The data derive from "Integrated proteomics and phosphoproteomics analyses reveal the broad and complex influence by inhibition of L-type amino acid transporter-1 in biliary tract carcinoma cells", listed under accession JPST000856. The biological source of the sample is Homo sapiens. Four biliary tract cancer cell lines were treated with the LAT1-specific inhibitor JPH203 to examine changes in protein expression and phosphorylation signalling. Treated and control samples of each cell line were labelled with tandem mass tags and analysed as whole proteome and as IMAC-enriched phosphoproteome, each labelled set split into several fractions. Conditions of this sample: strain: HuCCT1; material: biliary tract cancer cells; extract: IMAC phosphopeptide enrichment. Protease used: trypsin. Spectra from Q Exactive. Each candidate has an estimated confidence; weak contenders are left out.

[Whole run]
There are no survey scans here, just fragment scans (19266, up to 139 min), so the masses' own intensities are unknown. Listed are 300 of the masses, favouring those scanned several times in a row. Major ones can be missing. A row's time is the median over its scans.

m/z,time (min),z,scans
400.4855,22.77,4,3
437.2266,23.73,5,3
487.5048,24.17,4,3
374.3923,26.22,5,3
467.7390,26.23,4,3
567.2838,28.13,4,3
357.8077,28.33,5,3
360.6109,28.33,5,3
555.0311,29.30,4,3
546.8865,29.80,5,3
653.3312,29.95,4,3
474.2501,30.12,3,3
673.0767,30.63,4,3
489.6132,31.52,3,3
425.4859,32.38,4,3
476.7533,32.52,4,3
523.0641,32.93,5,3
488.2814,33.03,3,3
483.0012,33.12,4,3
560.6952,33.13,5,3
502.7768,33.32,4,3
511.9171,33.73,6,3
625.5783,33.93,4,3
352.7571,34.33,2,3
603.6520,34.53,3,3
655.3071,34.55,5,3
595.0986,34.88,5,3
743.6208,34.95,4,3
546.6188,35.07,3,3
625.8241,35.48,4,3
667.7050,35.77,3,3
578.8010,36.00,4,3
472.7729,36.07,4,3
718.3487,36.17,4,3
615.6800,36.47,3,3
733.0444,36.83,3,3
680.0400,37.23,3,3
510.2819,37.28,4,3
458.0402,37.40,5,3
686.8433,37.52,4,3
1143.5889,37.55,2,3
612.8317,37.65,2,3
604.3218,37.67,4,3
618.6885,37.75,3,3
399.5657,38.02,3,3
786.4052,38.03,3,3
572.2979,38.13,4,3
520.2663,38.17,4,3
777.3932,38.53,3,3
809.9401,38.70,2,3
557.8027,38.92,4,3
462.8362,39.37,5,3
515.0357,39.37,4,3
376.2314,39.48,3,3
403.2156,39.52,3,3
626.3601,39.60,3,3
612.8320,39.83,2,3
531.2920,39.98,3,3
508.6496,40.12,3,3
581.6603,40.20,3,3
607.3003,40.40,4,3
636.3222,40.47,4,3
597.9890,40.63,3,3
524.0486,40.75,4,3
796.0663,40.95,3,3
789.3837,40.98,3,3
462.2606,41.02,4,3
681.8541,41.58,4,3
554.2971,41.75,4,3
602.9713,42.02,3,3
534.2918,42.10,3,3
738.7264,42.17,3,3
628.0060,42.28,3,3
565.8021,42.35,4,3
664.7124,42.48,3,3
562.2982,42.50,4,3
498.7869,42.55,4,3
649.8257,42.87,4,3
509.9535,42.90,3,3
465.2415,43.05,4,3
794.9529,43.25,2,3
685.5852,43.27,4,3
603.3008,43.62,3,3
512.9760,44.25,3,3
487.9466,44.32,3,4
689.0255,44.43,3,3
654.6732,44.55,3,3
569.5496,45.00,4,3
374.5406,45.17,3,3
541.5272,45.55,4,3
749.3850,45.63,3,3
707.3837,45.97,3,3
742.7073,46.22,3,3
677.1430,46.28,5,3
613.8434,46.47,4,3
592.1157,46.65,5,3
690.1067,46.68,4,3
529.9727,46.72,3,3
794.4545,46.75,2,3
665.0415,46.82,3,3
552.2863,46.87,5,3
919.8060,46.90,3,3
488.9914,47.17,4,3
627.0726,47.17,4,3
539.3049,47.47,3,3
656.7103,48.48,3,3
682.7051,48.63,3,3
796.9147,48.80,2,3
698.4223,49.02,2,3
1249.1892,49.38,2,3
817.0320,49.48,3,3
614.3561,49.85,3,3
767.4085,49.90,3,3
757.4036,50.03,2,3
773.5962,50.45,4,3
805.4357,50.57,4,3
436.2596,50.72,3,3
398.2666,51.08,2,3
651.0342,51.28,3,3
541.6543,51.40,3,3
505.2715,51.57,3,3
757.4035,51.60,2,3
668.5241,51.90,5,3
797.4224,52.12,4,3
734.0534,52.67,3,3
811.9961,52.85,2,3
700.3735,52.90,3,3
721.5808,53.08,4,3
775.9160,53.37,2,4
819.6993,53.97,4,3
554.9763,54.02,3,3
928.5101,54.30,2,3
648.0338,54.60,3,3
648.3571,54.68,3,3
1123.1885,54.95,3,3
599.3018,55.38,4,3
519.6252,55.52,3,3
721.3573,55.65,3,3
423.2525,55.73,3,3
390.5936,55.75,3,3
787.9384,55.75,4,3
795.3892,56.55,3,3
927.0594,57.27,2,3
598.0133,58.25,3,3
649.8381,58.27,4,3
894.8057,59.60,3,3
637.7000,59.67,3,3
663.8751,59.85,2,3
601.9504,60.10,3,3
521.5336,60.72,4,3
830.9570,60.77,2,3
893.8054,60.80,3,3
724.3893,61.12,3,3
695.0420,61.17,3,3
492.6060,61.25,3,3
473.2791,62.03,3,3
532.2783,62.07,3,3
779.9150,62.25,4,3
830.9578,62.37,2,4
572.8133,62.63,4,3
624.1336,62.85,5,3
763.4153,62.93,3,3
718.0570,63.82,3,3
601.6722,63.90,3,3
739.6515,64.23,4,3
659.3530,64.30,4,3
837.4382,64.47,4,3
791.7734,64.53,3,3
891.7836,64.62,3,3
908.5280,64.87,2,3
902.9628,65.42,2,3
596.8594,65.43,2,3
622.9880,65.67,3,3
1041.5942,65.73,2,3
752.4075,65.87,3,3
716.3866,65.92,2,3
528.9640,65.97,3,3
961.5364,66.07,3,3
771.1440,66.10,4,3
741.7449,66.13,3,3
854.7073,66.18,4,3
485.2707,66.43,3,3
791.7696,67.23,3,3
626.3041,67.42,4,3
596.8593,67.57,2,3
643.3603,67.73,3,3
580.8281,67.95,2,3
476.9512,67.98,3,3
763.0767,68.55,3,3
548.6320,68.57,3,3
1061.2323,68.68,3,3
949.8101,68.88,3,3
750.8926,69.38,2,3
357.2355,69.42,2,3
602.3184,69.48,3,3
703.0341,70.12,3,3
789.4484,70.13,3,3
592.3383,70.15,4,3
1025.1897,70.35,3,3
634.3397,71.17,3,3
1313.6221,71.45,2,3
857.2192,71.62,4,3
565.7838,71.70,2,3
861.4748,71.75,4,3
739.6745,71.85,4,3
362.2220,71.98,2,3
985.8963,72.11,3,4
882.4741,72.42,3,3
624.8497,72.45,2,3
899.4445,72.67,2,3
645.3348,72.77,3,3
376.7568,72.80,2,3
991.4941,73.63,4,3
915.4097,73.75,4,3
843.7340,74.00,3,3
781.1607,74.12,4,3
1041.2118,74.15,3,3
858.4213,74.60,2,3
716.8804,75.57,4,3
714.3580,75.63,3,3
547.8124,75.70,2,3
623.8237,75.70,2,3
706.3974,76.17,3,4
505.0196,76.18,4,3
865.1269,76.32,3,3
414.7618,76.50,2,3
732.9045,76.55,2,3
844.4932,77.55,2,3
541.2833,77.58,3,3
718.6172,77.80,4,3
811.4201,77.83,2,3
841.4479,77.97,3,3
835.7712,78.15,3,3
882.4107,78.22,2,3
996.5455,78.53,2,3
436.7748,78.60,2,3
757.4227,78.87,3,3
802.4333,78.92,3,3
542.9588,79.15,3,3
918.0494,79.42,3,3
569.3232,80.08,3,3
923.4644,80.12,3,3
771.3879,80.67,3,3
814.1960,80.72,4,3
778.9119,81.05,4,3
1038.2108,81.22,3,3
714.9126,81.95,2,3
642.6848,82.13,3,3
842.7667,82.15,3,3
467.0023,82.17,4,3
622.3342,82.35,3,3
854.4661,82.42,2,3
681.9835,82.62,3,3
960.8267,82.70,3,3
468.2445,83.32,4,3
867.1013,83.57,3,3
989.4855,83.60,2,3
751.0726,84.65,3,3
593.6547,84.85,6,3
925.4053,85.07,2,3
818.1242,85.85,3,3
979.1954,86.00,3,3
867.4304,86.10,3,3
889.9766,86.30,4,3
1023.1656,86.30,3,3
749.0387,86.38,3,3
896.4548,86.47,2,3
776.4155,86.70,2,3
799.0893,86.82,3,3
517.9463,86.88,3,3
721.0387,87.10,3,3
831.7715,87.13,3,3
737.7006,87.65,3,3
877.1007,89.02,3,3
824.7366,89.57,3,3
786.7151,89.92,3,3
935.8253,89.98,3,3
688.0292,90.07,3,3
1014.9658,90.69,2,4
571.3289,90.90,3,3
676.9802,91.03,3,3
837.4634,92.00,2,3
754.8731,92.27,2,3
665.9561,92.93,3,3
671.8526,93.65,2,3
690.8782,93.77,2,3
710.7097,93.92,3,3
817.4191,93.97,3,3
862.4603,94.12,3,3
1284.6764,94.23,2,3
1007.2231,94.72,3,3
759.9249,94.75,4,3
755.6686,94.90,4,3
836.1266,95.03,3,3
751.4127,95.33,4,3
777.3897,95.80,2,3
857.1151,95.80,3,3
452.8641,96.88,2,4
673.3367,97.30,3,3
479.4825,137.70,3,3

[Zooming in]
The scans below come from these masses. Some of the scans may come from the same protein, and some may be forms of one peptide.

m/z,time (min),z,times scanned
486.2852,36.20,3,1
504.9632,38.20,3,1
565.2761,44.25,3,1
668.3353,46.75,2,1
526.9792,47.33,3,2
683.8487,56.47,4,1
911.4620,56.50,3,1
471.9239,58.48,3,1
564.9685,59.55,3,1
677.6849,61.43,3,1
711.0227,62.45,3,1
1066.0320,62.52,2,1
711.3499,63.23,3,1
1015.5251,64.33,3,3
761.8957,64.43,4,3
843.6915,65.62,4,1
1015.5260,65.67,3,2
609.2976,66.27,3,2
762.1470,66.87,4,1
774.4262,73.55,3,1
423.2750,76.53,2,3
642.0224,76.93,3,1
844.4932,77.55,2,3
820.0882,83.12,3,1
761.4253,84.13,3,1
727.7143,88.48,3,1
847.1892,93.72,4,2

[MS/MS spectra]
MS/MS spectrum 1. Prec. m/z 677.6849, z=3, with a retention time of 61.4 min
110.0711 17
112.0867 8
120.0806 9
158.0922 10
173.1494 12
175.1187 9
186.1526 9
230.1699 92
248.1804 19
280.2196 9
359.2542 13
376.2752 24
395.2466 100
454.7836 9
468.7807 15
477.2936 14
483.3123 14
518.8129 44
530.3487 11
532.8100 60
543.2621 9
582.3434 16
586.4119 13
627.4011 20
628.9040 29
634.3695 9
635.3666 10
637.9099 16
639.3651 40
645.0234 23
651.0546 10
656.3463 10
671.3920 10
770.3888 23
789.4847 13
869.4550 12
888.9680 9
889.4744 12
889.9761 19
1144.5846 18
Peak labels: 395.2466 = b3^2+, 230.1699 = intact tag, 532.8100 = b5^2+, 639.3651 = b7^2+, 645.0234 = prec-H3PO4^3+, 770.3888 = y7-H3PO4, 1144.5846 = y10-H3PO4, 582.3434 = b6^2+, 468.7807 = b4^2+, 789.4847 = b3, 869.4550 = y8-H3PO4, 158.0922 = y1-NH3, 656.3463 = y6-H3PO4, 175.1187 = y1, 543.2621 = y5-H3PO4, 120.0806 = imm F, 112.0867 = imm R-NH3
Putative IDs: {"[TMT6plex]-K[TMT6plex]SDFQVNLNNAS[Phospho]R": 0.99}

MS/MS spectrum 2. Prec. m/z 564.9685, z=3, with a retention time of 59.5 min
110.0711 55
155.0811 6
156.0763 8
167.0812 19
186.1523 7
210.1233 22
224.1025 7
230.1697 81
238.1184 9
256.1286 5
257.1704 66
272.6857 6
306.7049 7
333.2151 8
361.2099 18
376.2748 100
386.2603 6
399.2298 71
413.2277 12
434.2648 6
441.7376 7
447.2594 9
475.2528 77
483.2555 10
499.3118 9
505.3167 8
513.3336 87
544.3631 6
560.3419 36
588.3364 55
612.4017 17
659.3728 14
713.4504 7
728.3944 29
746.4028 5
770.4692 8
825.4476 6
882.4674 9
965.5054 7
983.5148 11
Peak labels: 376.2748 = y1, 513.3336 = y2, 230.1697 = intact tag, 475.2528 = b2, 257.1704 = y2^2+, 110.0711 = imm H, 588.3364 = b3, 560.3419 = a3, 728.3944 = b5-H3PO4, 361.2099 = b1, 612.4017 = y3, 659.3728 = b4, 983.5148 = b8-H3PO4, 447.2594 = a2, 882.4674 = b7-H3PO4, 238.1184 = int(PGT-H2O), 333.2151 = a1, 770.4692 = y5, 713.4504 = y4, 306.7049 = y3^2+, 155.0811 = int(PG), 434.2648 = y6^2+, 825.4476 = b6-H3PO4, 256.1286 = int(PGT)
Putative IDs: {"[TMT6plex]-MNIAS[Phospho]PGTVHK[TMT6plex]": 0.99}

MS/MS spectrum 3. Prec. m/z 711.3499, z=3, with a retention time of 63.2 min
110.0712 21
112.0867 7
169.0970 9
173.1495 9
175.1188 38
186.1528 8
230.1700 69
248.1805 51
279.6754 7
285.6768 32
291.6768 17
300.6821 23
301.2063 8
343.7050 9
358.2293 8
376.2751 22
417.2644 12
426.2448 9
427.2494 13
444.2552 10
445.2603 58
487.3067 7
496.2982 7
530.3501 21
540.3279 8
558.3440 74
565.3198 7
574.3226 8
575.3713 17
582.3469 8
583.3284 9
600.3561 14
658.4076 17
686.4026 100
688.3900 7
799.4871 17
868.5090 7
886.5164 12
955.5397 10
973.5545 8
Peak labels: 686.4026 = b5, 558.3440 = b4, 230.1700 = intact tag, 445.2603 = b3, 175.1188 = y1, 300.6821 = y5-H3PO4^2+, 530.3501 = a4, 658.4076 = a5, 799.4871 = b6, 600.3561 = y5-H3PO4, 427.2494 = b3-H2O, 886.5164 = b7, 417.2644 = a3, 955.5397 = b8-H2O, 301.2063 = b1, 358.2293 = b2, 973.5545 = b8, 112.0867 = imm R-NH3, 868.5090 = b7-H2O
Putative IDs: {"[TMT6plex]-AGSLQLSSMSAGNSS[Phospho]LRR picked at isotope +1": 0.60, "[TMT6plex]-AGSLQLSSMSAGNS[Phospho]SLRR picked at isotope +1": 0.30}
The site of the modification is ambiguous.

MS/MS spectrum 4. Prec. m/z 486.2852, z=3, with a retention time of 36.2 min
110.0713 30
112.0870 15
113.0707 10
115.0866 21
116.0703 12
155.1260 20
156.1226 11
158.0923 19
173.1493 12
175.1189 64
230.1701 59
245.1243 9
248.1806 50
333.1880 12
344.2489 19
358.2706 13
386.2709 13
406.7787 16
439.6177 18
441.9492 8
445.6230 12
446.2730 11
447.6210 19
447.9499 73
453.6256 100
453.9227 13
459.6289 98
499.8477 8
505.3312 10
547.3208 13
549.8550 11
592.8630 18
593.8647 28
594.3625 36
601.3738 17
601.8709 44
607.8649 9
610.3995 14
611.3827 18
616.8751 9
Peak labels: 453.6256 = prec-H3PO4^3+, 175.1189 = y1, 230.1701 = intact tag, 158.0923 = y1-NH3, 406.7787 = b3-H3PO4^2+, 112.0870 = imm R-NH3, 547.3208 = y5, 386.2709 = b1, 333.1880 = y3, 446.2730 = y4, 245.1243 = y2-NH3
Putative IDs: {"[TMT6plex]-RK[TMT6plex]S[Phospho]TLASR": 0.99}

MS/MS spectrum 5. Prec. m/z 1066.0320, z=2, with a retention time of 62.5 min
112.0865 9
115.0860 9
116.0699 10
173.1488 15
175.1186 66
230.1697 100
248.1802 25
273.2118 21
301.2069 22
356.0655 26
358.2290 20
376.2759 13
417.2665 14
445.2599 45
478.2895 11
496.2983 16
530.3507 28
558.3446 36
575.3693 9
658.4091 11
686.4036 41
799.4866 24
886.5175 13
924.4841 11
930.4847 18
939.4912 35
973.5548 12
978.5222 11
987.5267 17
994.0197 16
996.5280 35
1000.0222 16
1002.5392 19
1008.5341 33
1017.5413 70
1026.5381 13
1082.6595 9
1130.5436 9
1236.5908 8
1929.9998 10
Peak labels: 230.1697 = intact tag, 175.1186 = y1, 445.2599 = b3, 686.4036 = b5, 558.3446 = b4, 530.3507 = a4, 799.4866 = b6, 301.2069 = b1, 273.2118 = a1, 358.2290 = b2, 417.2665 = a3, 886.5175 = b7, 973.5548 = b8, 658.4091 = a5, 112.0865 = imm R-NH3
Putative IDs: {"[TMT6plex]-AGSLQLSSMSAGNSS[Phospho]LRR": 0.35, "[TMT6plex]-AGSLQLSSMSAGNS[Phospho]SLRR": 0.30, "[TMT6plex]-AGSLQLSSMS[Phospho]AGNSSLRR": 0.20, "[TMT6plex]-AGSLQLSS[Phospho]MSAGNSSLRR": 0.05}
The site of the modification is ambiguous.

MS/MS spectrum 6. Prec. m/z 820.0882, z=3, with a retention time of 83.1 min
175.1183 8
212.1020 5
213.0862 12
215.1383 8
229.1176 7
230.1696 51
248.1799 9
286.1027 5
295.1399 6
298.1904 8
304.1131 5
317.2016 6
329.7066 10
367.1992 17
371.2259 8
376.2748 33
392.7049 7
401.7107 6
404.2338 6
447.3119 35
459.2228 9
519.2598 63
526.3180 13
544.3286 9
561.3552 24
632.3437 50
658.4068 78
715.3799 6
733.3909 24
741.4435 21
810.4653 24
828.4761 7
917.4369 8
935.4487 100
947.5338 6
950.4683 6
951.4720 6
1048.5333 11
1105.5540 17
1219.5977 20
Peak labels: 935.4487 = b7, 658.4068 = y4, 519.2598 = b3, 230.1696 = intact tag, 632.3437 = b4, 447.3119 = y2, 376.2748 = y1, 733.3909 = b5, 561.3552 = y3, 741.4435 = y5-H3PO4, 1219.5977 = b10, 1105.5540 = b9, 1048.5333 = b8, 329.7066 = y4^2+, 544.3286 = y3-NH3, 917.4369 = b7-H2O, 215.1383 = int(IT), 371.2259 = y5-H3PO4^2+, 229.1176 = int(DI), 828.4761 = y6-H3PO4, 317.2016 = b1, 715.3799 = b5-H2O, 404.2338 = b2, 304.1131 = int(TSD), 212.1020 = int(PN), 286.1027 = int(TSD-H2O)
Putative IDs: {"[TMT6plex]-SSDITSDLGNVLTST[Phospho]PNAK[TMT6plex]": 0.95}

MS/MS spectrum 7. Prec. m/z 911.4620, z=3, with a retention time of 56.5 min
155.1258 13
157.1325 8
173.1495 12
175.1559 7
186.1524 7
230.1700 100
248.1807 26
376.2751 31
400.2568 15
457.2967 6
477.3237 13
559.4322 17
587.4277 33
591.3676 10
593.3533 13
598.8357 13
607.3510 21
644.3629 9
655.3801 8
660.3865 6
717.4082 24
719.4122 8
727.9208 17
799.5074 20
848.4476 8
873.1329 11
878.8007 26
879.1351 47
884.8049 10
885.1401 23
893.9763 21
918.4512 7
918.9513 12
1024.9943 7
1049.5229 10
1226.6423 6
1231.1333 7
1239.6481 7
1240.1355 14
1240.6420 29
Peak labels: 230.1700 = intact tag, 879.1351 = prec-H3PO4^3+ isotope, 587.4277 = b1, 376.2751 = y1, 878.8007 = prec-H3PO4^3+, 717.4082 = y5-H3PO4, 893.9763 = b11^2+, 607.3510 = b6^2+, 799.5074 = b3, 727.9208 = b8^2+, 559.4322 = a1, 400.2568 = b3^2+, 598.8357 = b6-NH3^2+, 477.3237 = y2, 918.9513 = y14-H3PO4^2+ isotope, 591.3676 = y3, 1049.5229 = y8-H3PO4, 848.4476 = y6-H3PO4, 655.3801 = b7-NH3^2+, 719.4122 = b8-NH3^2+, 918.4512 = y14-H3PO4^2+, 660.3865 = y4-H3PO4
Putative IDs: {"[TMT6plex]-K[TMT6plex]PDREEIQMSNMGS[Phospho]NTK[TMT6plex]": 0.99}

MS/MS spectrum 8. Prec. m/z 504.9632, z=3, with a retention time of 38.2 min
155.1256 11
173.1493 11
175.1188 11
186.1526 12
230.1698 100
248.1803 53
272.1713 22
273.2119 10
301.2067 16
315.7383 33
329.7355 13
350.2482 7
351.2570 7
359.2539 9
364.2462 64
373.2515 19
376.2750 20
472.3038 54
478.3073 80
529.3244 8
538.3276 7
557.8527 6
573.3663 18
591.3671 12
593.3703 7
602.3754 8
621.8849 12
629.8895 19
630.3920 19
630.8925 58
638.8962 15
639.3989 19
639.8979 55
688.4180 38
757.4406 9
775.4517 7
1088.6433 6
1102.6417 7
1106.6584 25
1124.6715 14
Peak labels: 230.1698 = intact tag, 364.2462 = b3-H3PO4^2+, 472.3038 = prec-H3PO4^3+, 688.4180 = y4, 376.2750 = y1, 301.2067 = b1, 329.7355 = b2^2+, 591.3671 = y3, 273.2119 = a1, 757.4406 = y5-H3PO4, 557.8527 = y6-H3PO4^2+
Putative IDs: {"[TMT6plex]-AK[TMT6plex]S[Phospho]PSQK[TMT6plex]": 0.99}

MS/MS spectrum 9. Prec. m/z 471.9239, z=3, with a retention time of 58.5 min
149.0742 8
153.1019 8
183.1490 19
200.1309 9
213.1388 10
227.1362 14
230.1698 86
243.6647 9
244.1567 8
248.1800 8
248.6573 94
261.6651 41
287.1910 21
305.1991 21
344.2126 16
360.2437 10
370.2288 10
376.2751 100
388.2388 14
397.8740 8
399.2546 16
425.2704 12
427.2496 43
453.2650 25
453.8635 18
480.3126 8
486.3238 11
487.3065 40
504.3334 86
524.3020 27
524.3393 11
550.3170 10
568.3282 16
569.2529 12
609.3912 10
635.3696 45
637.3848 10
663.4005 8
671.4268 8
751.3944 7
Peak labels: 376.2751 = y1, 230.1698 = intact tag, 504.3334 = y2, 635.3696 = y3, 487.3065 = y2-NH3, 287.1910 = b1, 568.3282 = b4-H3PO4, 388.2388 = b2, 569.2529 = b3, 486.3238 = y2-H2O, 360.2437 = a2, 370.2288 = b2-H2O, 244.1567 = y2-NH3^2+
Putative IDs: {"[TMT6plex]-GTT[Phospho]PLMQK[TMT6plex]": 0.98}

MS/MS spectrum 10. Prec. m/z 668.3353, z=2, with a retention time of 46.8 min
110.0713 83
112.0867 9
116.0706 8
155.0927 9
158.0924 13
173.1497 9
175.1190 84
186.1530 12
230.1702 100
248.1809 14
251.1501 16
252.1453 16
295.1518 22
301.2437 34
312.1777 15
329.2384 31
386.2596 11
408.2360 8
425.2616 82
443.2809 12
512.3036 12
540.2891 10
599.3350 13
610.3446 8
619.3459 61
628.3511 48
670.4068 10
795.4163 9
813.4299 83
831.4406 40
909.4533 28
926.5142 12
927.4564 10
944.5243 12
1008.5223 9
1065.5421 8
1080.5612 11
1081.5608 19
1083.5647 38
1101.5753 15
Peak labels: 230.1702 = intact tag, 175.1190 = y1, 813.4299 = b7-H3PO4, 110.0713 = imm H, 425.2616 = y3, 619.3459 = prec-H3PO4^2+, 301.2437 = a1, 329.2384 = b1, 909.4533 = y9-H3PO4, 295.1518 = y2-NH3, 251.1501 = int(LH), 312.1777 = y2, 599.3350 = b5-H3PO4, 158.0924 = y1-NH3, 926.5142 = b8-H3PO4, 443.2809 = b3, 512.3036 = b4-H3PO4, 386.2596 = b2, 540.2891 = y4, 795.4163 = y7-H3PO4, 112.0867 = imm R-NH3, 408.2360 = y3-NH3
Putative IDs: {"[TMT6plex]-VGGS[Phospho]SVDLHR": 0.55, "[TMT6plex]-VGGSS[Phospho]VDLHR": 0.45}
The site of the modification is ambiguous.

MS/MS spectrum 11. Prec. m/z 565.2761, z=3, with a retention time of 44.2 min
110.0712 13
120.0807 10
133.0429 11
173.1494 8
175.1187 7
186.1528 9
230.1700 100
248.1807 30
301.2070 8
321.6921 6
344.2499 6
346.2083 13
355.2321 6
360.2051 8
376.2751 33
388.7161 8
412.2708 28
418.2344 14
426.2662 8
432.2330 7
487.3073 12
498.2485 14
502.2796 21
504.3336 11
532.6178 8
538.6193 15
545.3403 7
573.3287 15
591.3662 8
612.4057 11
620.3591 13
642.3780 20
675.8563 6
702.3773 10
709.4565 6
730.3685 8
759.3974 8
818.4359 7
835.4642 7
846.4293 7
Peak labels: 230.1700 = intact tag, 376.2751 = y1, 573.3287 = b3-NH3, 487.3073 = y2-NH3, 504.3336 = y2, 133.0429 = imm C(cam), 120.0807 = imm F, 702.3773 = b4-NH3, 759.3974 = b5-NH3, 532.6178 = prec-H3PO4^3+, 591.3662 = y3, 360.2051 = b4^2+, 388.7161 = b5^2+, 426.2662 = b2-NH3
Putative IDs: {"[TMT6plex]-RGFEGS[Phospho]C[Carbamidomethyl]SQK[TMT6plex]": 0.55, "[TMT6plex]-RGFEGSC[Carbamidomethyl]S[Phospho]QK[TMT6plex]": 0.45}
The site of the modification is ambiguous.

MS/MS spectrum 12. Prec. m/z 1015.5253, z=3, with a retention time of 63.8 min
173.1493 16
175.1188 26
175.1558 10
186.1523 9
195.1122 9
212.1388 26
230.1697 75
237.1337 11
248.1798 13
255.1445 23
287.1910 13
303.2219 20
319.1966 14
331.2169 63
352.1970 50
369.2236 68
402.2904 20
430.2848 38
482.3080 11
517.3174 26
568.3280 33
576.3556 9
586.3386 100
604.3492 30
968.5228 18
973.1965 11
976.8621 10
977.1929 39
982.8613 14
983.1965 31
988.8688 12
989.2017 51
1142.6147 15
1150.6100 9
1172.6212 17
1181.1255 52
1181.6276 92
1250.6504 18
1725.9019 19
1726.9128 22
Peak labels: 586.3386 = b4-H3PO4, 1181.6276 = y24^2+ isotope, 230.1697 = intact tag, 369.2236 = y3, 331.2169 = b1, 1181.1255 = y24^2+, 352.1970 = y3-NH3, 430.2848 = b2, 983.1965 = prec-H3PO4^3+ isotope, 517.3174 = b3, 175.1188 = y1, 255.1445 = y2-NH3, 1726.9128 = y18 isotope, 303.2219 = a1, 402.2904 = a2, 1725.9019 = y18, 968.5228 = b8-H3PO4, 1172.6212 = y24-NH3^2+, 1142.6147 = y11, 982.8613 = prec-H3PO4^3+, 482.3080 = y4, 195.1122 = int(PP)
Putative IDs: {"[TMT6plex]-TVSS[Phospho]PPTSPRPGSAATVSASTSNIIPPR": 0.55, "[TMT6plex]-TVSSPPTS[Phospho]PRPGSAATVSASTSNIIPPR": 0.25, "[TMT6plex]-TVSSPPT[Phospho]SPRPGSAATVSASTSNIIPPR": 0.05}
The site of the modification is ambiguous.

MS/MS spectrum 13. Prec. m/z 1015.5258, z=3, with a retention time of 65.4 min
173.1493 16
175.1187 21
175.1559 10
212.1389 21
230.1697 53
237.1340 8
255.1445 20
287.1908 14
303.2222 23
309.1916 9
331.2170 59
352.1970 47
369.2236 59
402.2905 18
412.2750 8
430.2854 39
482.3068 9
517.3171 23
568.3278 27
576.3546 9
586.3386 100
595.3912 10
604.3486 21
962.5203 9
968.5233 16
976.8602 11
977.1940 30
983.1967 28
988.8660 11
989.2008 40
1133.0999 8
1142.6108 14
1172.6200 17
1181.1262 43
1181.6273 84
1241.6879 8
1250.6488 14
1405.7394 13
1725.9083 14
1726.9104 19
Peak labels: 586.3386 = b4-H3PO4, 1181.6273 = y24^2+ isotope, 369.2236 = y3, 331.2170 = b1, 230.1697 = intact tag, 352.1970 = y3-NH3, 1181.1262 = y24^2+, 430.2854 = b2, 517.3171 = b3, 303.2222 = a1, 175.1187 = y1, 255.1445 = y2-NH3, 1726.9104 = y18 isotope, 402.2905 = a2, 1172.6200 = y24-NH3^2+, 968.5233 = b8-H3PO4, 1142.6108 = y11, 1725.9083 = y18, 595.3912 = y5, 482.3068 = y4, 412.2750 = b2-H2O, 1241.6879 = y12
Putative IDs: {"[TMT6plex]-TVSS[Phospho]PPTSPRPGSAATVSASTSNIIPPR": 0.60, "[TMT6plex]-TVSSPPTS[Phospho]PRPGSAATVSASTSNIIPPR": 0.20, "[TMT6plex]-TVSSPPT[Phospho]SPRPGSAATVSASTSNIIPPR": 0.05}
The site of the modification is ambiguous.

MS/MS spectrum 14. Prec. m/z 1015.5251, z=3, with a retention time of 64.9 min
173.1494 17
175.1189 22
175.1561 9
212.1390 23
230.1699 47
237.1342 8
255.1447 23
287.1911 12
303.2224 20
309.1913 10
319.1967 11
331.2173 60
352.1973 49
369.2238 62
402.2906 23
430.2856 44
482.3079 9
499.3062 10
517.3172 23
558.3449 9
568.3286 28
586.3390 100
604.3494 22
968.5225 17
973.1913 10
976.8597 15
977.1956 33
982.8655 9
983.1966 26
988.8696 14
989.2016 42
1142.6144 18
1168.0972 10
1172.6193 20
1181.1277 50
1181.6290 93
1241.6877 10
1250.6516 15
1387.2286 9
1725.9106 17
Peak labels: 586.3390 = b4-H3PO4, 1181.6290 = y24^2+ isotope, 369.2238 = y3, 331.2173 = b1, 1181.1277 = y24^2+, 352.1973 = y3-NH3, 230.1699 = intact tag, 430.2856 = b2, 983.1966 = prec-H3PO4^3+ isotope, 255.1447 = y2-NH3, 402.2906 = a2, 517.3172 = b3, 175.1189 = y1, 303.2224 = a1, 1172.6193 = y24-NH3^2+, 1142.6144 = y11, 968.5225 = b8-H3PO4, 1725.9106 = y18, 499.3062 = b3-H2O, 1241.6877 = y12, 982.8655 = prec-H3PO4^3+, 482.3079 = y4
Putative IDs: {"[TMT6plex]-TVSS[Phospho]PPTSPRPGSAATVSASTSNIIPPR": 0.60, "[TMT6plex]-TVSSPPTS[Phospho]PRPGSAATVSASTSNIIPPR": 0.20, "[TMT6plex]-TVSSPPT[Phospho]SPRPGSAATVSASTSNIIPPR": 0.05}
The site of the modification is ambiguous.

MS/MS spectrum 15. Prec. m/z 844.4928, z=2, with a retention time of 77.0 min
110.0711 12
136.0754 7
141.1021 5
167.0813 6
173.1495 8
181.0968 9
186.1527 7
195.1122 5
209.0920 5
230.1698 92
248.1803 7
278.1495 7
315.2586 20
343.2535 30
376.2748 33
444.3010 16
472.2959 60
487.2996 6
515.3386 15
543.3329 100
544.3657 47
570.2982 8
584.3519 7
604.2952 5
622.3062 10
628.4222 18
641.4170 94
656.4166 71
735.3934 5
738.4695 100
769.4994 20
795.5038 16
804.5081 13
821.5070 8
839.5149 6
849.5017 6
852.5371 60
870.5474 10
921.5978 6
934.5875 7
Peak labels: 543.3329 = b3, 738.4695 = y5, 641.4170 = y4, 230.1698 = intact tag, 656.4166 = b4, 852.5371 = b6-H3PO4, 472.2959 = b2, 544.3657 = y3, 376.2748 = y1, 343.2535 = b1, 769.4994 = b5, 315.2586 = a1, 628.4222 = a4, 795.5038 = prec-H3PO4^2+, 444.3010 = a2, 515.3386 = a3, 821.5070 = y6-H3PO4, 934.5875 = y7-H3PO4, 195.1122 = int(PP)
Putative IDs: {"[TMT6plex]-LEAIIT[Phospho]PPPAK[TMT6plex]": 0.99}

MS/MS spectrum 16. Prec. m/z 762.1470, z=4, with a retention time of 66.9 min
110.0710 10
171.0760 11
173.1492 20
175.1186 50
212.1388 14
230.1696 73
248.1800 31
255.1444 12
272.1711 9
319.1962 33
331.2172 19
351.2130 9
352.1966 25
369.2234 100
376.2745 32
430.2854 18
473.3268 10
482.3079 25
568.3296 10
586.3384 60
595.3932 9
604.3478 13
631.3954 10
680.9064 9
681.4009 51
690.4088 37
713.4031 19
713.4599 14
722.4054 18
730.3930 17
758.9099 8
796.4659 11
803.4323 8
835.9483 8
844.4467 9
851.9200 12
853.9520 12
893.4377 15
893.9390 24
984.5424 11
Peak labels: 369.2234 = y3, 230.1696 = intact tag, 586.3384 = b4-H2O, 175.1186 = y1, 482.3079 = y4, 352.1966 = y3-NH3, 893.9390 = b16-NH3^2+, 331.2172 = b1, 430.2854 = b2, 893.4377 = b16-H2O^2+, 604.3478 = b4, 851.9200 = b15^2+, 255.1444 = y2-NH3, 796.4659 = y7, 984.5424 = y9, 595.3932 = y5, 272.1711 = y2, 351.2130 = y3-H2O
Putative IDs: {"[TMT6plex]-TVSSPPTS[Phospho]PRPGSAATVSASTSNIIPPR picked at isotope +1": 0.45, "[TMT6plex]-TVSSPPT[Phospho]SPRPGSAATVSASTSNIIPPR picked at isotope +1": 0.15, "[TMT6plex]-TVSSPPTSPRPGS[Phospho]AATVSASTSNIIPPR picked at isotope +1": 0.10, "[TMT6plex]-TVSS[Phospho]PPTSPRPGSAATVSASTSNIIPPR picked at isotope +1": 0.10, "none of these": 0.20}
The site of the modification is ambiguous.

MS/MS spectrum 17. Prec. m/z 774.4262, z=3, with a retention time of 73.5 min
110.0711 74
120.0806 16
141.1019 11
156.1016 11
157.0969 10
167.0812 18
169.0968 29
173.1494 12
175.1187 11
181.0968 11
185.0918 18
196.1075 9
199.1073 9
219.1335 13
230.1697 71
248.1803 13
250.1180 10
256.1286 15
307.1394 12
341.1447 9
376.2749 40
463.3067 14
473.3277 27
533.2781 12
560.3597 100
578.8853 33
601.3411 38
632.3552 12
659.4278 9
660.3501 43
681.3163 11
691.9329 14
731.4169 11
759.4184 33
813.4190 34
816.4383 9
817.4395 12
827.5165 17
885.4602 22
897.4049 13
Peak labels: 560.3597 = y3, 230.1697 = intact tag, 660.3501 = b5, 376.2749 = y1, 759.4184 = b6, 885.4602 = b8-H3PO4, 827.5165 = y6, 256.1286 = int(SPA), 463.3067 = y2, 632.3552 = a5, 816.4383 = b7, 659.4278 = y4
Putative IDs: {"[TMT6plex]-GGTSQVGS[Phospho]PTLLSPAVPSK[TMT6plex]": 0.55, "[TMT6plex]-GGTSQVGSPTLLS[Phospho]PAVPSK[TMT6plex]": 0.35, "none of these": 0.10}
The site of the modification is ambiguous.

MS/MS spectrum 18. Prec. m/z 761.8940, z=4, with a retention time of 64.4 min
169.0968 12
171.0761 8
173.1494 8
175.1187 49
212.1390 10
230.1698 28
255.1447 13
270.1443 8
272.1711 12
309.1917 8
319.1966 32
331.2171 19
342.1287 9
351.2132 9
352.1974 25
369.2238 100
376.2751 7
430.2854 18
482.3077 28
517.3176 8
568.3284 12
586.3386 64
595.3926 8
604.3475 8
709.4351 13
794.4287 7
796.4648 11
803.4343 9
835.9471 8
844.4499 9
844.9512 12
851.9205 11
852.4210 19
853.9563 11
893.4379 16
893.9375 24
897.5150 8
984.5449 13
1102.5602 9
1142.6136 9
Peak labels: 369.2238 = y3, 586.3386 = b4-H2O, 175.1187 = y1, 482.3077 = y4, 230.1698 = intact tag, 352.1974 = y3-NH3, 893.9375 = b16-NH3^2+, 331.2171 = b1, 852.4210 = b15^2+ isotope, 430.2854 = b2, 893.4379 = b16-H2O^2+, 984.5449 = y9, 255.1447 = y2-NH3, 709.4351 = y6, 272.1711 = y2, 796.4648 = y7, 851.9205 = b15^2+, 1142.6136 = y11, 351.2132 = y3-H2O, 897.5150 = y8, 595.3926 = y5, 604.3475 = b4, 517.3176 = b3
Putative IDs: {"[TMT6plex]-TVSSPPTS[Phospho]PRPGSAATVSASTSNIIPPR": 0.50, "[TMT6plex]-TVSS[Phospho]PPTSPRPGSAATVSASTSNIIPPR": 0.20, "[TMT6plex]-TVSSPPT[Phospho]SPRPGSAATVSASTSNIIPPR": 0.15, "[TMT6plex]-TVSSPPTSPRPGS[Phospho]AATVSASTSNIIPPR": 0.15}
The site of the modification is ambiguous.

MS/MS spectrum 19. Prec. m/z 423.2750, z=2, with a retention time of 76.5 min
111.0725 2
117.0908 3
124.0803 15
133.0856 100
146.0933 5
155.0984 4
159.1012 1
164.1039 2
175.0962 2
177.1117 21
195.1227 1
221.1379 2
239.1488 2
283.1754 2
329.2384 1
Peak labels: none
Putative IDs: no peptide assigned

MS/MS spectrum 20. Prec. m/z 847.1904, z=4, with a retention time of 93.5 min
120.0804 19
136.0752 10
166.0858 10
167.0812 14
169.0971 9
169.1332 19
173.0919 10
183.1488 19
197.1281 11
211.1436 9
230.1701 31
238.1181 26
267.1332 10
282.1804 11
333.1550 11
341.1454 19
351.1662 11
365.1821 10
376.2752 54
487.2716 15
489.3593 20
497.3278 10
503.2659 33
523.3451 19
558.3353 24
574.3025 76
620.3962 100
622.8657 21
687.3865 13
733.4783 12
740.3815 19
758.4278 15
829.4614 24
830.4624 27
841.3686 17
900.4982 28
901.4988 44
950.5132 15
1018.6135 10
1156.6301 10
Peak labels: 620.3962 = y3, 574.3025 = b4, 376.2752 = y1, 503.2659 = b3, 230.1701 = intact tag, 558.3353 = y8^2+, 341.1454 = int(PGAD), 169.1332 = int(PV-CO), 120.0804 = imm F, 740.3815 = b6-H3PO4, 523.3451 = y2, 183.1488 = int(PI-CO), 950.5132 = b8-H3PO4, 733.4783 = y4, 197.1281 = int(PV), 1018.6135 = y7, 211.1436 = int(PI), 169.0971 = int(AP)
Putative IDs: {"[TMT6plex]-DSAAPS[Phospho]PIPGADNLSADPVVSPPTSIPFK[TMT6plex]": 0.90}

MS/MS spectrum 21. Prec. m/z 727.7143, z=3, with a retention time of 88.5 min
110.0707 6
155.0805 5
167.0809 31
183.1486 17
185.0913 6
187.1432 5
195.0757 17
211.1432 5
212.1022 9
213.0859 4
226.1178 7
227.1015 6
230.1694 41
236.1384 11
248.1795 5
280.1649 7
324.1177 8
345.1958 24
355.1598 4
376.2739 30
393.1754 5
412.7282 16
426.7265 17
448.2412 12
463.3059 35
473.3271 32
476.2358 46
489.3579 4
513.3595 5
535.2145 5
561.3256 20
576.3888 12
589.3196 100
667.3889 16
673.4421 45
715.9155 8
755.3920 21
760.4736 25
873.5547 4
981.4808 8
Peak labels: 589.3196 = b3, 476.2358 = b2, 673.4421 = y4, 230.1694 = intact tag, 463.3059 = y2, 167.0809 = int(SP-H2O), 376.2739 = y1, 760.4736 = y5, 345.1958 = b1, 755.3920 = b5-H3PO4, 561.3256 = a3, 183.1486 = int(LP-CO), 448.2412 = a2, 576.3888 = y3, 981.4808 = b7-H3PO4, 185.0913 = int(SP), 227.1015 = int(PE), 211.1432 = int(LP), 355.1598 = int(PEQ), 873.5547 = y6
Putative IDs: {"[TMT6plex]-DMLPS[Phospho]PEQTLSPLSK[TMT6plex]": 0.99}

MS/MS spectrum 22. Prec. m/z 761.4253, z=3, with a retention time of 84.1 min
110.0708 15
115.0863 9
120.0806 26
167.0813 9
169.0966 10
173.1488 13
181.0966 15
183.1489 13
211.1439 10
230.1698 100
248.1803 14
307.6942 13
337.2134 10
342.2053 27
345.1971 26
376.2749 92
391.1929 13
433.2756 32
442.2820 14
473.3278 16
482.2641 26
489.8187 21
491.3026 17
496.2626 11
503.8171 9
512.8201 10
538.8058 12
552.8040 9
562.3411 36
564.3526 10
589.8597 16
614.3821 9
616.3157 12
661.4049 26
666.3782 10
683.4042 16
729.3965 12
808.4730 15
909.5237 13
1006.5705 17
Peak labels: 230.1698 = intact tag, 376.2749 = y1, 562.3411 = y3, 342.2053 = b4-H3PO4^2+, 661.4049 = y4, 345.1971 = b1, 120.0806 = imm F, 491.3026 = y2, 1006.5705 = y7, 683.4042 = b4-H3PO4, 589.8597 = b9-H3PO4^2+, 808.4730 = y5, 307.6942 = b3^2+, 909.5237 = y6, 183.1489 = int(PL-CO), 391.1929 = b4^2+, 496.2626 = b6^2+, 211.1439 = int(PL), 614.3821 = b3, 552.8040 = b7^2+, 503.8171 = b7-H3PO4^2+
Putative IDs: {"[TMT6plex]-DLRS[Phospho]PLIATPTFVADK[TMT6plex]": 0.99}

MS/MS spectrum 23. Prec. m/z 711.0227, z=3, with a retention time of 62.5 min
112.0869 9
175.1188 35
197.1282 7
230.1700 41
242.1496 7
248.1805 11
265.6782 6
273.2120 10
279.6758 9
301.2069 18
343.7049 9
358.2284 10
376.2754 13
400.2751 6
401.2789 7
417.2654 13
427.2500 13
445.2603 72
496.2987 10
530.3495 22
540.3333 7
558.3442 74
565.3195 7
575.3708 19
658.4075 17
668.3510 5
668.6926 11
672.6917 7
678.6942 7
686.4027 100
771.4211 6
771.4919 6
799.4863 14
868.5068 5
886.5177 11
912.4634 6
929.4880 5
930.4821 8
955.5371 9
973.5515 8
Peak labels: 686.4027 = b5, 558.3442 = b4, 445.2603 = b3, 230.1700 = intact tag, 175.1188 = y1, 530.3495 = a4, 301.2069 = b1, 658.4075 = a5, 799.4863 = b6, 427.2500 = b3-H2O, 417.2654 = a3, 886.5177 = b7, 358.2284 = b2, 273.2120 = a1, 955.5371 = b8-H2O, 112.0869 = imm R-NH3, 973.5515 = b8, 540.3333 = b4-H2O, 242.1496 = int(LQ), 771.4211 = y7-H3PO4, 771.4919 = a6, 929.4880 = y9-H3PO4, 868.5068 = b7-H2O
Putative IDs: {"[TMT6plex]-AGSLQLSSMSAGNSS[Phospho]LRR": 0.45, "[TMT6plex]-AGSLQLSSMSAGNS[Phospho]SLRR": 0.45, "[TMT6plex]-AGSLQLSSMS[Phospho]AGNSSLRR": 0.05}
The site of the modification is ambiguous.

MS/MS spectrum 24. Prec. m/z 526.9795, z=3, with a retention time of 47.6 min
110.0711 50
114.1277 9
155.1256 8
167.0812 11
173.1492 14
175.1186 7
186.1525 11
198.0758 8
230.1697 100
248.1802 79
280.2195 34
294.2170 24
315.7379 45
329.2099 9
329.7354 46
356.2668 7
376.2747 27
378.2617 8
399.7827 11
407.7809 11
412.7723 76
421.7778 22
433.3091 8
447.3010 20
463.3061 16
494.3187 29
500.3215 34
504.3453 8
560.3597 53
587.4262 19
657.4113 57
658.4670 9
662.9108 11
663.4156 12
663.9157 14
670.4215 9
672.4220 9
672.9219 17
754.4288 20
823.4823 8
Peak labels: 230.1697 = intact tag, 412.7723 = b4-H3PO4^2+, 657.4113 = y4, 560.3597 = y3, 329.7354 = b2^2+, 494.3187 = prec-H3PO4^3+, 376.2747 = y1, 294.2170 = b1^2+, 587.4262 = b1, 463.3061 = y2, 329.2099 = y4^2+, 658.4670 = b2, 378.2617 = b3^2+, 823.4823 = y6-H3PO4
Putative IDs: {"[TMT6plex]-K[TMT6plex]APS[Phospho]PPSK[TMT6plex]": 0.99}

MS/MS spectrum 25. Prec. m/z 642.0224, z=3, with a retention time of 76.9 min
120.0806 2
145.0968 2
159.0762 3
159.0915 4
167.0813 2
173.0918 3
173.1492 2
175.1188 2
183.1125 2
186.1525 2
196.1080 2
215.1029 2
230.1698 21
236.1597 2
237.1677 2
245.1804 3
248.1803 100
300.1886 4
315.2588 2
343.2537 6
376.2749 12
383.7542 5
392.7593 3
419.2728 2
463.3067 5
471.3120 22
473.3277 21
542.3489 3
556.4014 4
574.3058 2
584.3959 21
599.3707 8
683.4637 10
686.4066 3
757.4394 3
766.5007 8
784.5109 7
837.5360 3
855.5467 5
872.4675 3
Peak labels: 471.3120 = b2, 473.3277 = y2, 230.1698 = intact tag, 584.3959 = b3, 376.2749 = y1, 683.4637 = b4, 599.3707 = y4-H3PO4, 766.5007 = b5-H2O, 784.5109 = b5, 343.2537 = b1, 855.5467 = b6, 300.1886 = y4-H3PO4^2+, 556.4014 = a3, 686.4066 = y5-H3PO4, 542.3489 = y3-H3PO4, 757.4394 = y6-H3PO4, 173.0918 = int(TA), 837.5360 = b6-H2O, 159.0762 = int(AS), 872.4675 = y7-H3PO4, 315.2588 = a1, 145.0968 = int(TA-CO), 237.1677 = y2^2+, 215.1029 = int(VD)
Putative IDs: {"[TMT6plex]-IQIVTAVDASGS[Phospho]PK[TMT6plex]": 0.98}

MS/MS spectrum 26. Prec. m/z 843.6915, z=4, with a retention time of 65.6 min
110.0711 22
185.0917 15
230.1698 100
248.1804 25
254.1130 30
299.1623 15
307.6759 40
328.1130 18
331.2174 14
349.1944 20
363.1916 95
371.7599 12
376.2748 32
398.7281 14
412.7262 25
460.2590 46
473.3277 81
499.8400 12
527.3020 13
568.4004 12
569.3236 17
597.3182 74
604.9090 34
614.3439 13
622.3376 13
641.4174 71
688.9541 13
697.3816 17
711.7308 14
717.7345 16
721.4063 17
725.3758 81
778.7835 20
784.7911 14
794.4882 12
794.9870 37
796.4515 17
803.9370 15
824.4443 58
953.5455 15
Peak labels: 230.1698 = intact tag, 363.1916 = b4^2+, 725.3758 = b4, 473.3277 = y2, 597.3182 = b3, 641.4174 = y4, 824.4443 = b5, 460.2590 = b2, 604.9090 = y7^2+, 376.2748 = y1, 412.7262 = b5^2+, 110.0711 = imm H, 328.1130 = int(PDD), 796.4515 = a5, 697.3816 = a4, 569.3236 = a3, 299.1623 = b3^2+, 185.0917 = int(PS), 953.5455 = y14-H3PO4^2+, 331.2174 = b1, 688.9541 = y9-H3PO4^2+, 499.8400 = y5^2+, 568.4004 = int(PLK[TMT6plex])
Putative IDs: {"[TMT6plex]-TEHQVPSSVSSPDDAMVS[Phospho]PLK[TMT6plex]PAPK[TMT6plex]": 0.85, "[TMT6plex]-TEHQVPSSVSS[Phospho]PDDAMVSPLK[TMT6plex]PAPK[TMT6plex]": 0.05}
The site of the modification is ambiguous.

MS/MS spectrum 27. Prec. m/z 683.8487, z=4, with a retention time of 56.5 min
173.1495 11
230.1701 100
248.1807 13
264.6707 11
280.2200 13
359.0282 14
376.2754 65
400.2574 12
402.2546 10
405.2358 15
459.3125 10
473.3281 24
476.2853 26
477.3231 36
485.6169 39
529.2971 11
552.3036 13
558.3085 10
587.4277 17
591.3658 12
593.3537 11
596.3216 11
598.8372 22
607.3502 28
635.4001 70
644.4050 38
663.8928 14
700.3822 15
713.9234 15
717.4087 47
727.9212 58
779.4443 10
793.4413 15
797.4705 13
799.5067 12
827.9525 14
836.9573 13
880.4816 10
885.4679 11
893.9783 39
The same neutral mass as scan 7, at another charge and at about the same time. The peaks in common include that scan's b3, b3^2+, b6^2+, b8^2+, b11^2+, y1, y2 and y3.
Peak labels: 230.1701 = intact tag, 376.2754 = y1, 727.9212 = b8^2+, 717.4087 = y5-H3PO4, 893.9783 = b11^2+, 485.6169 = b8^3+, 477.3231 = y2, 607.3502 = b6^2+, 598.8372 = b6-NH3^2+, 587.4277 = b1, 793.4413 = b9^2+, 405.2358 = b6^3+, 663.8928 = b7^2+, 827.9525 = b10-H2O^2+, 836.9573 = b10^2+, 400.2574 = b3^2+, 799.5067 = b3, 591.3658 = y3, 885.4679 = b11-NH3^2+, 529.2971 = b9^3+, 596.3216 = b11^3+, 459.3125 = y2-H2O, 558.3085 = b10^3+
Putative IDs: {"[TMT6plex]-K[TMT6plex]PDREEIQMSNMGS[Phospho]NTK[TMT6plex]": 0.99}

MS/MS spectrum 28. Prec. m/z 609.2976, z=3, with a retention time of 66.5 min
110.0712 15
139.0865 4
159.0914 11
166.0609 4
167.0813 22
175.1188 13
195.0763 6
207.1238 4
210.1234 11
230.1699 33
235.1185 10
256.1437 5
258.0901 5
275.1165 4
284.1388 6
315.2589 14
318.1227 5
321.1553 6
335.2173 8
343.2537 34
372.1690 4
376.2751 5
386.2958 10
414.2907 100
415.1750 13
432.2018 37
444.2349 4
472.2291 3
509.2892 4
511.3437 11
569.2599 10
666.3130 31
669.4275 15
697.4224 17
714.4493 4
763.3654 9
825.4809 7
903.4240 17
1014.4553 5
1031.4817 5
Peak labels: 414.2907 = b2, 432.2018 = y3, 343.2537 = b1, 230.1699 = intact tag, 666.3130 = y5, 697.4224 = b4, 903.4240 = y8-H3PO4, 110.0712 = imm H, 669.4275 = a4, 315.2589 = a1, 415.1750 = y3-NH3, 175.1188 = y1, 511.3437 = b3, 159.0914 = imm W, 386.2958 = a2, 569.2599 = y4, 235.1185 = int(PH), 763.3654 = y6, 825.4809 = b5, 284.1388 = int(PW), 258.0901 = int(PC[Carbamidomethyl]), 318.1227 = y2-NH3, 1031.4817 = y9-H3PO4, 256.1437 = int(PW-CO), 207.1238 = int(PH-CO)
Putative IDs: {"[TMT6plex]-LAPWQAS[Phospho]PPHPC[Carbamidomethyl]R": 0.99}

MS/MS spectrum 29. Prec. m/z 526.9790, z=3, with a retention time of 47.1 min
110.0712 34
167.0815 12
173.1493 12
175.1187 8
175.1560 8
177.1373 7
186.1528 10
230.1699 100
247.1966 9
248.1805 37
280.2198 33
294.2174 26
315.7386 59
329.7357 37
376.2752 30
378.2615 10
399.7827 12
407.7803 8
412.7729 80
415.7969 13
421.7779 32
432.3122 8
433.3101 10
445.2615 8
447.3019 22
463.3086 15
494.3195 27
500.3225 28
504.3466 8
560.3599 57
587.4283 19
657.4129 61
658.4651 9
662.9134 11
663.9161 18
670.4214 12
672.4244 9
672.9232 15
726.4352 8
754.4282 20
The same precursor as scan 24. Recurring here: scan 24's b1^2+, b2, b2^2+, b3^2+, y1, y2, y3 and y4.
Peak labels: 230.1699 = intact tag, 412.7729 = b4-H3PO4^2+, 657.4129 = y4, 560.3599 = y3, 329.7357 = b2^2+, 376.2752 = y1, 494.3195 = prec-H3PO4^3+, 294.2174 = b1^2+, 587.4283 = b1, 463.3086 = y2, 378.2615 = b3^2+, 658.4651 = b2, 726.4352 = y5-H3PO4
Putative IDs: {"[TMT6plex]-K[TMT6plex]APS[Phospho]PPSK[TMT6plex]": 0.99}

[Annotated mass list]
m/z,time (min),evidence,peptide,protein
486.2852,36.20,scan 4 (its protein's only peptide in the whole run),[TMT6plex]-RK[TMT6plex]S[Phospho]TLASR,ALDH16A1 (rests on one peptide)
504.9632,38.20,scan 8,[TMT6plex]-AK[TMT6plex]S[Phospho]PSQK[TMT6plex],MACROH2A1
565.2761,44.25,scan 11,[TMT6plex]-RGFEGS[Phospho]C[Carbamidomethyl]SQK[TMT6plex] (site uncertain),HTATSF1
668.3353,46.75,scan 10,[TMT6plex]-VGGS[Phospho]SVDLHR (site uncertain),CTNND1
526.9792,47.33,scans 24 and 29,[TMT6plex]-K[TMT6plex]APS[Phospho]PPSK[TMT6plex],COBLL1
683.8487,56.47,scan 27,[TMT6plex]-K[TMT6plex]PDREEIQMSNMGS[Phospho]NTK[TMT6plex],CTNND1
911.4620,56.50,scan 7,[TMT6plex]-K[TMT6plex]PDREEIQMSNMGS[Phospho]NTK[TMT6plex],CTNND1
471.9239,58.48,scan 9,[TMT6plex]-GTT[Phospho]PLMQK[TMT6plex],a variant or close relative of CTNND1
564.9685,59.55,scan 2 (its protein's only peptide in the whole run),[TMT6plex]-MNIAS[Phospho]PGTVHK[TMT6plex],SNRK (rests on one peptide)
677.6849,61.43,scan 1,[TMT6plex]-K[TMT6plex]SDFQVNLNNAS[Phospho]R,CTNND1
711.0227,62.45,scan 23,[TMT6plex]-AGSLQLSSMSAGNSS[Phospho]LRR (site uncertain),COBLL1
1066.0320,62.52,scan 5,[TMT6plex]-AGSLQLSSMSAGNSS[Phospho]LRR (site uncertain),COBLL1
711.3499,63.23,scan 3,[TMT6plex]-AGSLQLSSMSAGNSS[Phospho]LRR picked at isotope +1 (site uncertain),COBLL1
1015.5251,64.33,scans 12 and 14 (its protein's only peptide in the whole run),[TMT6plex]-TVSS[Phospho]PPTSPRPGSAATVSASTSNIIPPR (site uncertain),SRP72 (rests on one peptide)
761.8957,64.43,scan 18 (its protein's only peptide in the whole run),[TMT6plex]-TVSSPPTS[Phospho]PRPGSAATVSASTSNIIPPR (site uncertain),SRP72 (rests on one peptide)
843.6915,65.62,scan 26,[TMT6plex]-TEHQVPSSVSSPDDAMVS[Phospho]PLK[TMT6plex]PAPK[TMT6plex] (site uncertain),COBLL1
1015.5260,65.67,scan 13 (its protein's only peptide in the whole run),[TMT6plex]-TVSS[Phospho]PPTSPRPGSAATVSASTSNIIPPR (site uncertain),SRP72 (rests on one peptide)
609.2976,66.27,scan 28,[TMT6plex]-LAPWQAS[Phospho]PPHPC[Carbamidomethyl]R,SLX4
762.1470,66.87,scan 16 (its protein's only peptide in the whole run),[TMT6plex]-TVSSPPTS[Phospho]PRPGSAATVSASTSNIIPPR picked at isotope +1 (site uncertain),SRP72 (rests on one peptide)
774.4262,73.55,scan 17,[TMT6plex]-GGTSQVGS[Phospho]PTLLSPAVPSK[TMT6plex] (site uncertain),SLX4
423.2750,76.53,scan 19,unassigned,-
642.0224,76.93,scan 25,[TMT6plex]-IQIVTAVDASGS[Phospho]PK[TMT6plex],NR2C2
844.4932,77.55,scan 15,[TMT6plex]-LEAIIT[Phospho]PPPAK[TMT6plex],MACROH2A1
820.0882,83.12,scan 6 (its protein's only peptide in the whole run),[TMT6plex]-SSDITSDLGNVLTST[Phospho]PNAK[TMT6plex],ACBD5 (or a close relative) (rests on one peptide)
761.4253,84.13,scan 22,[TMT6plex]-DLRS[Phospho]PLIATPTFVADK[TMT6plex],NR2C2
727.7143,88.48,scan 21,[TMT6plex]-DMLPS[Phospho]PEQTLSPLSK[TMT6plex],COBLL1
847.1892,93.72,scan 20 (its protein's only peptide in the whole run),[TMT6plex]-DSAAPS[Phospho]PIPGADNLSADPVVSPPTSIPFK[TMT6plex],FKBP15 (rests on one peptide)

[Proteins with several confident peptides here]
- Scans 1, 7, 9, 10 and 27: 4 peptides of Catenin delta-1 (CTNND1, O60716) or of its close relatives.
- Scans 3, 5, 21, 23, 24, 26 and 29: 4 peptides of Cordon-bleu protein-like 1 (COBLL1, Q53SF7). These scans cover residues 342-359, 363-370, 804-828 and 907-921 of its 1128 residues.
- Scans 8 and 15: 2 peptides of Core histone macro-H2A.1 (MACROH2A1, O75367). These scans cover residues 124-134 and 136-142 of its 369 residues.
- Scans 17 and 28: 2 peptides of Structure-specific endonuclease subunit SLX4 (SLX4, Q8IY92). These scans cover residues 1022-1034 and 1063-1081 of its 1834 residues.
- Scans 22 and 25: 2 peptides of Nuclear receptor subfamily 2 group C member 2 (NR2C2, P49116). These scans cover residues 35-48 and 216-231 of its 596 residues.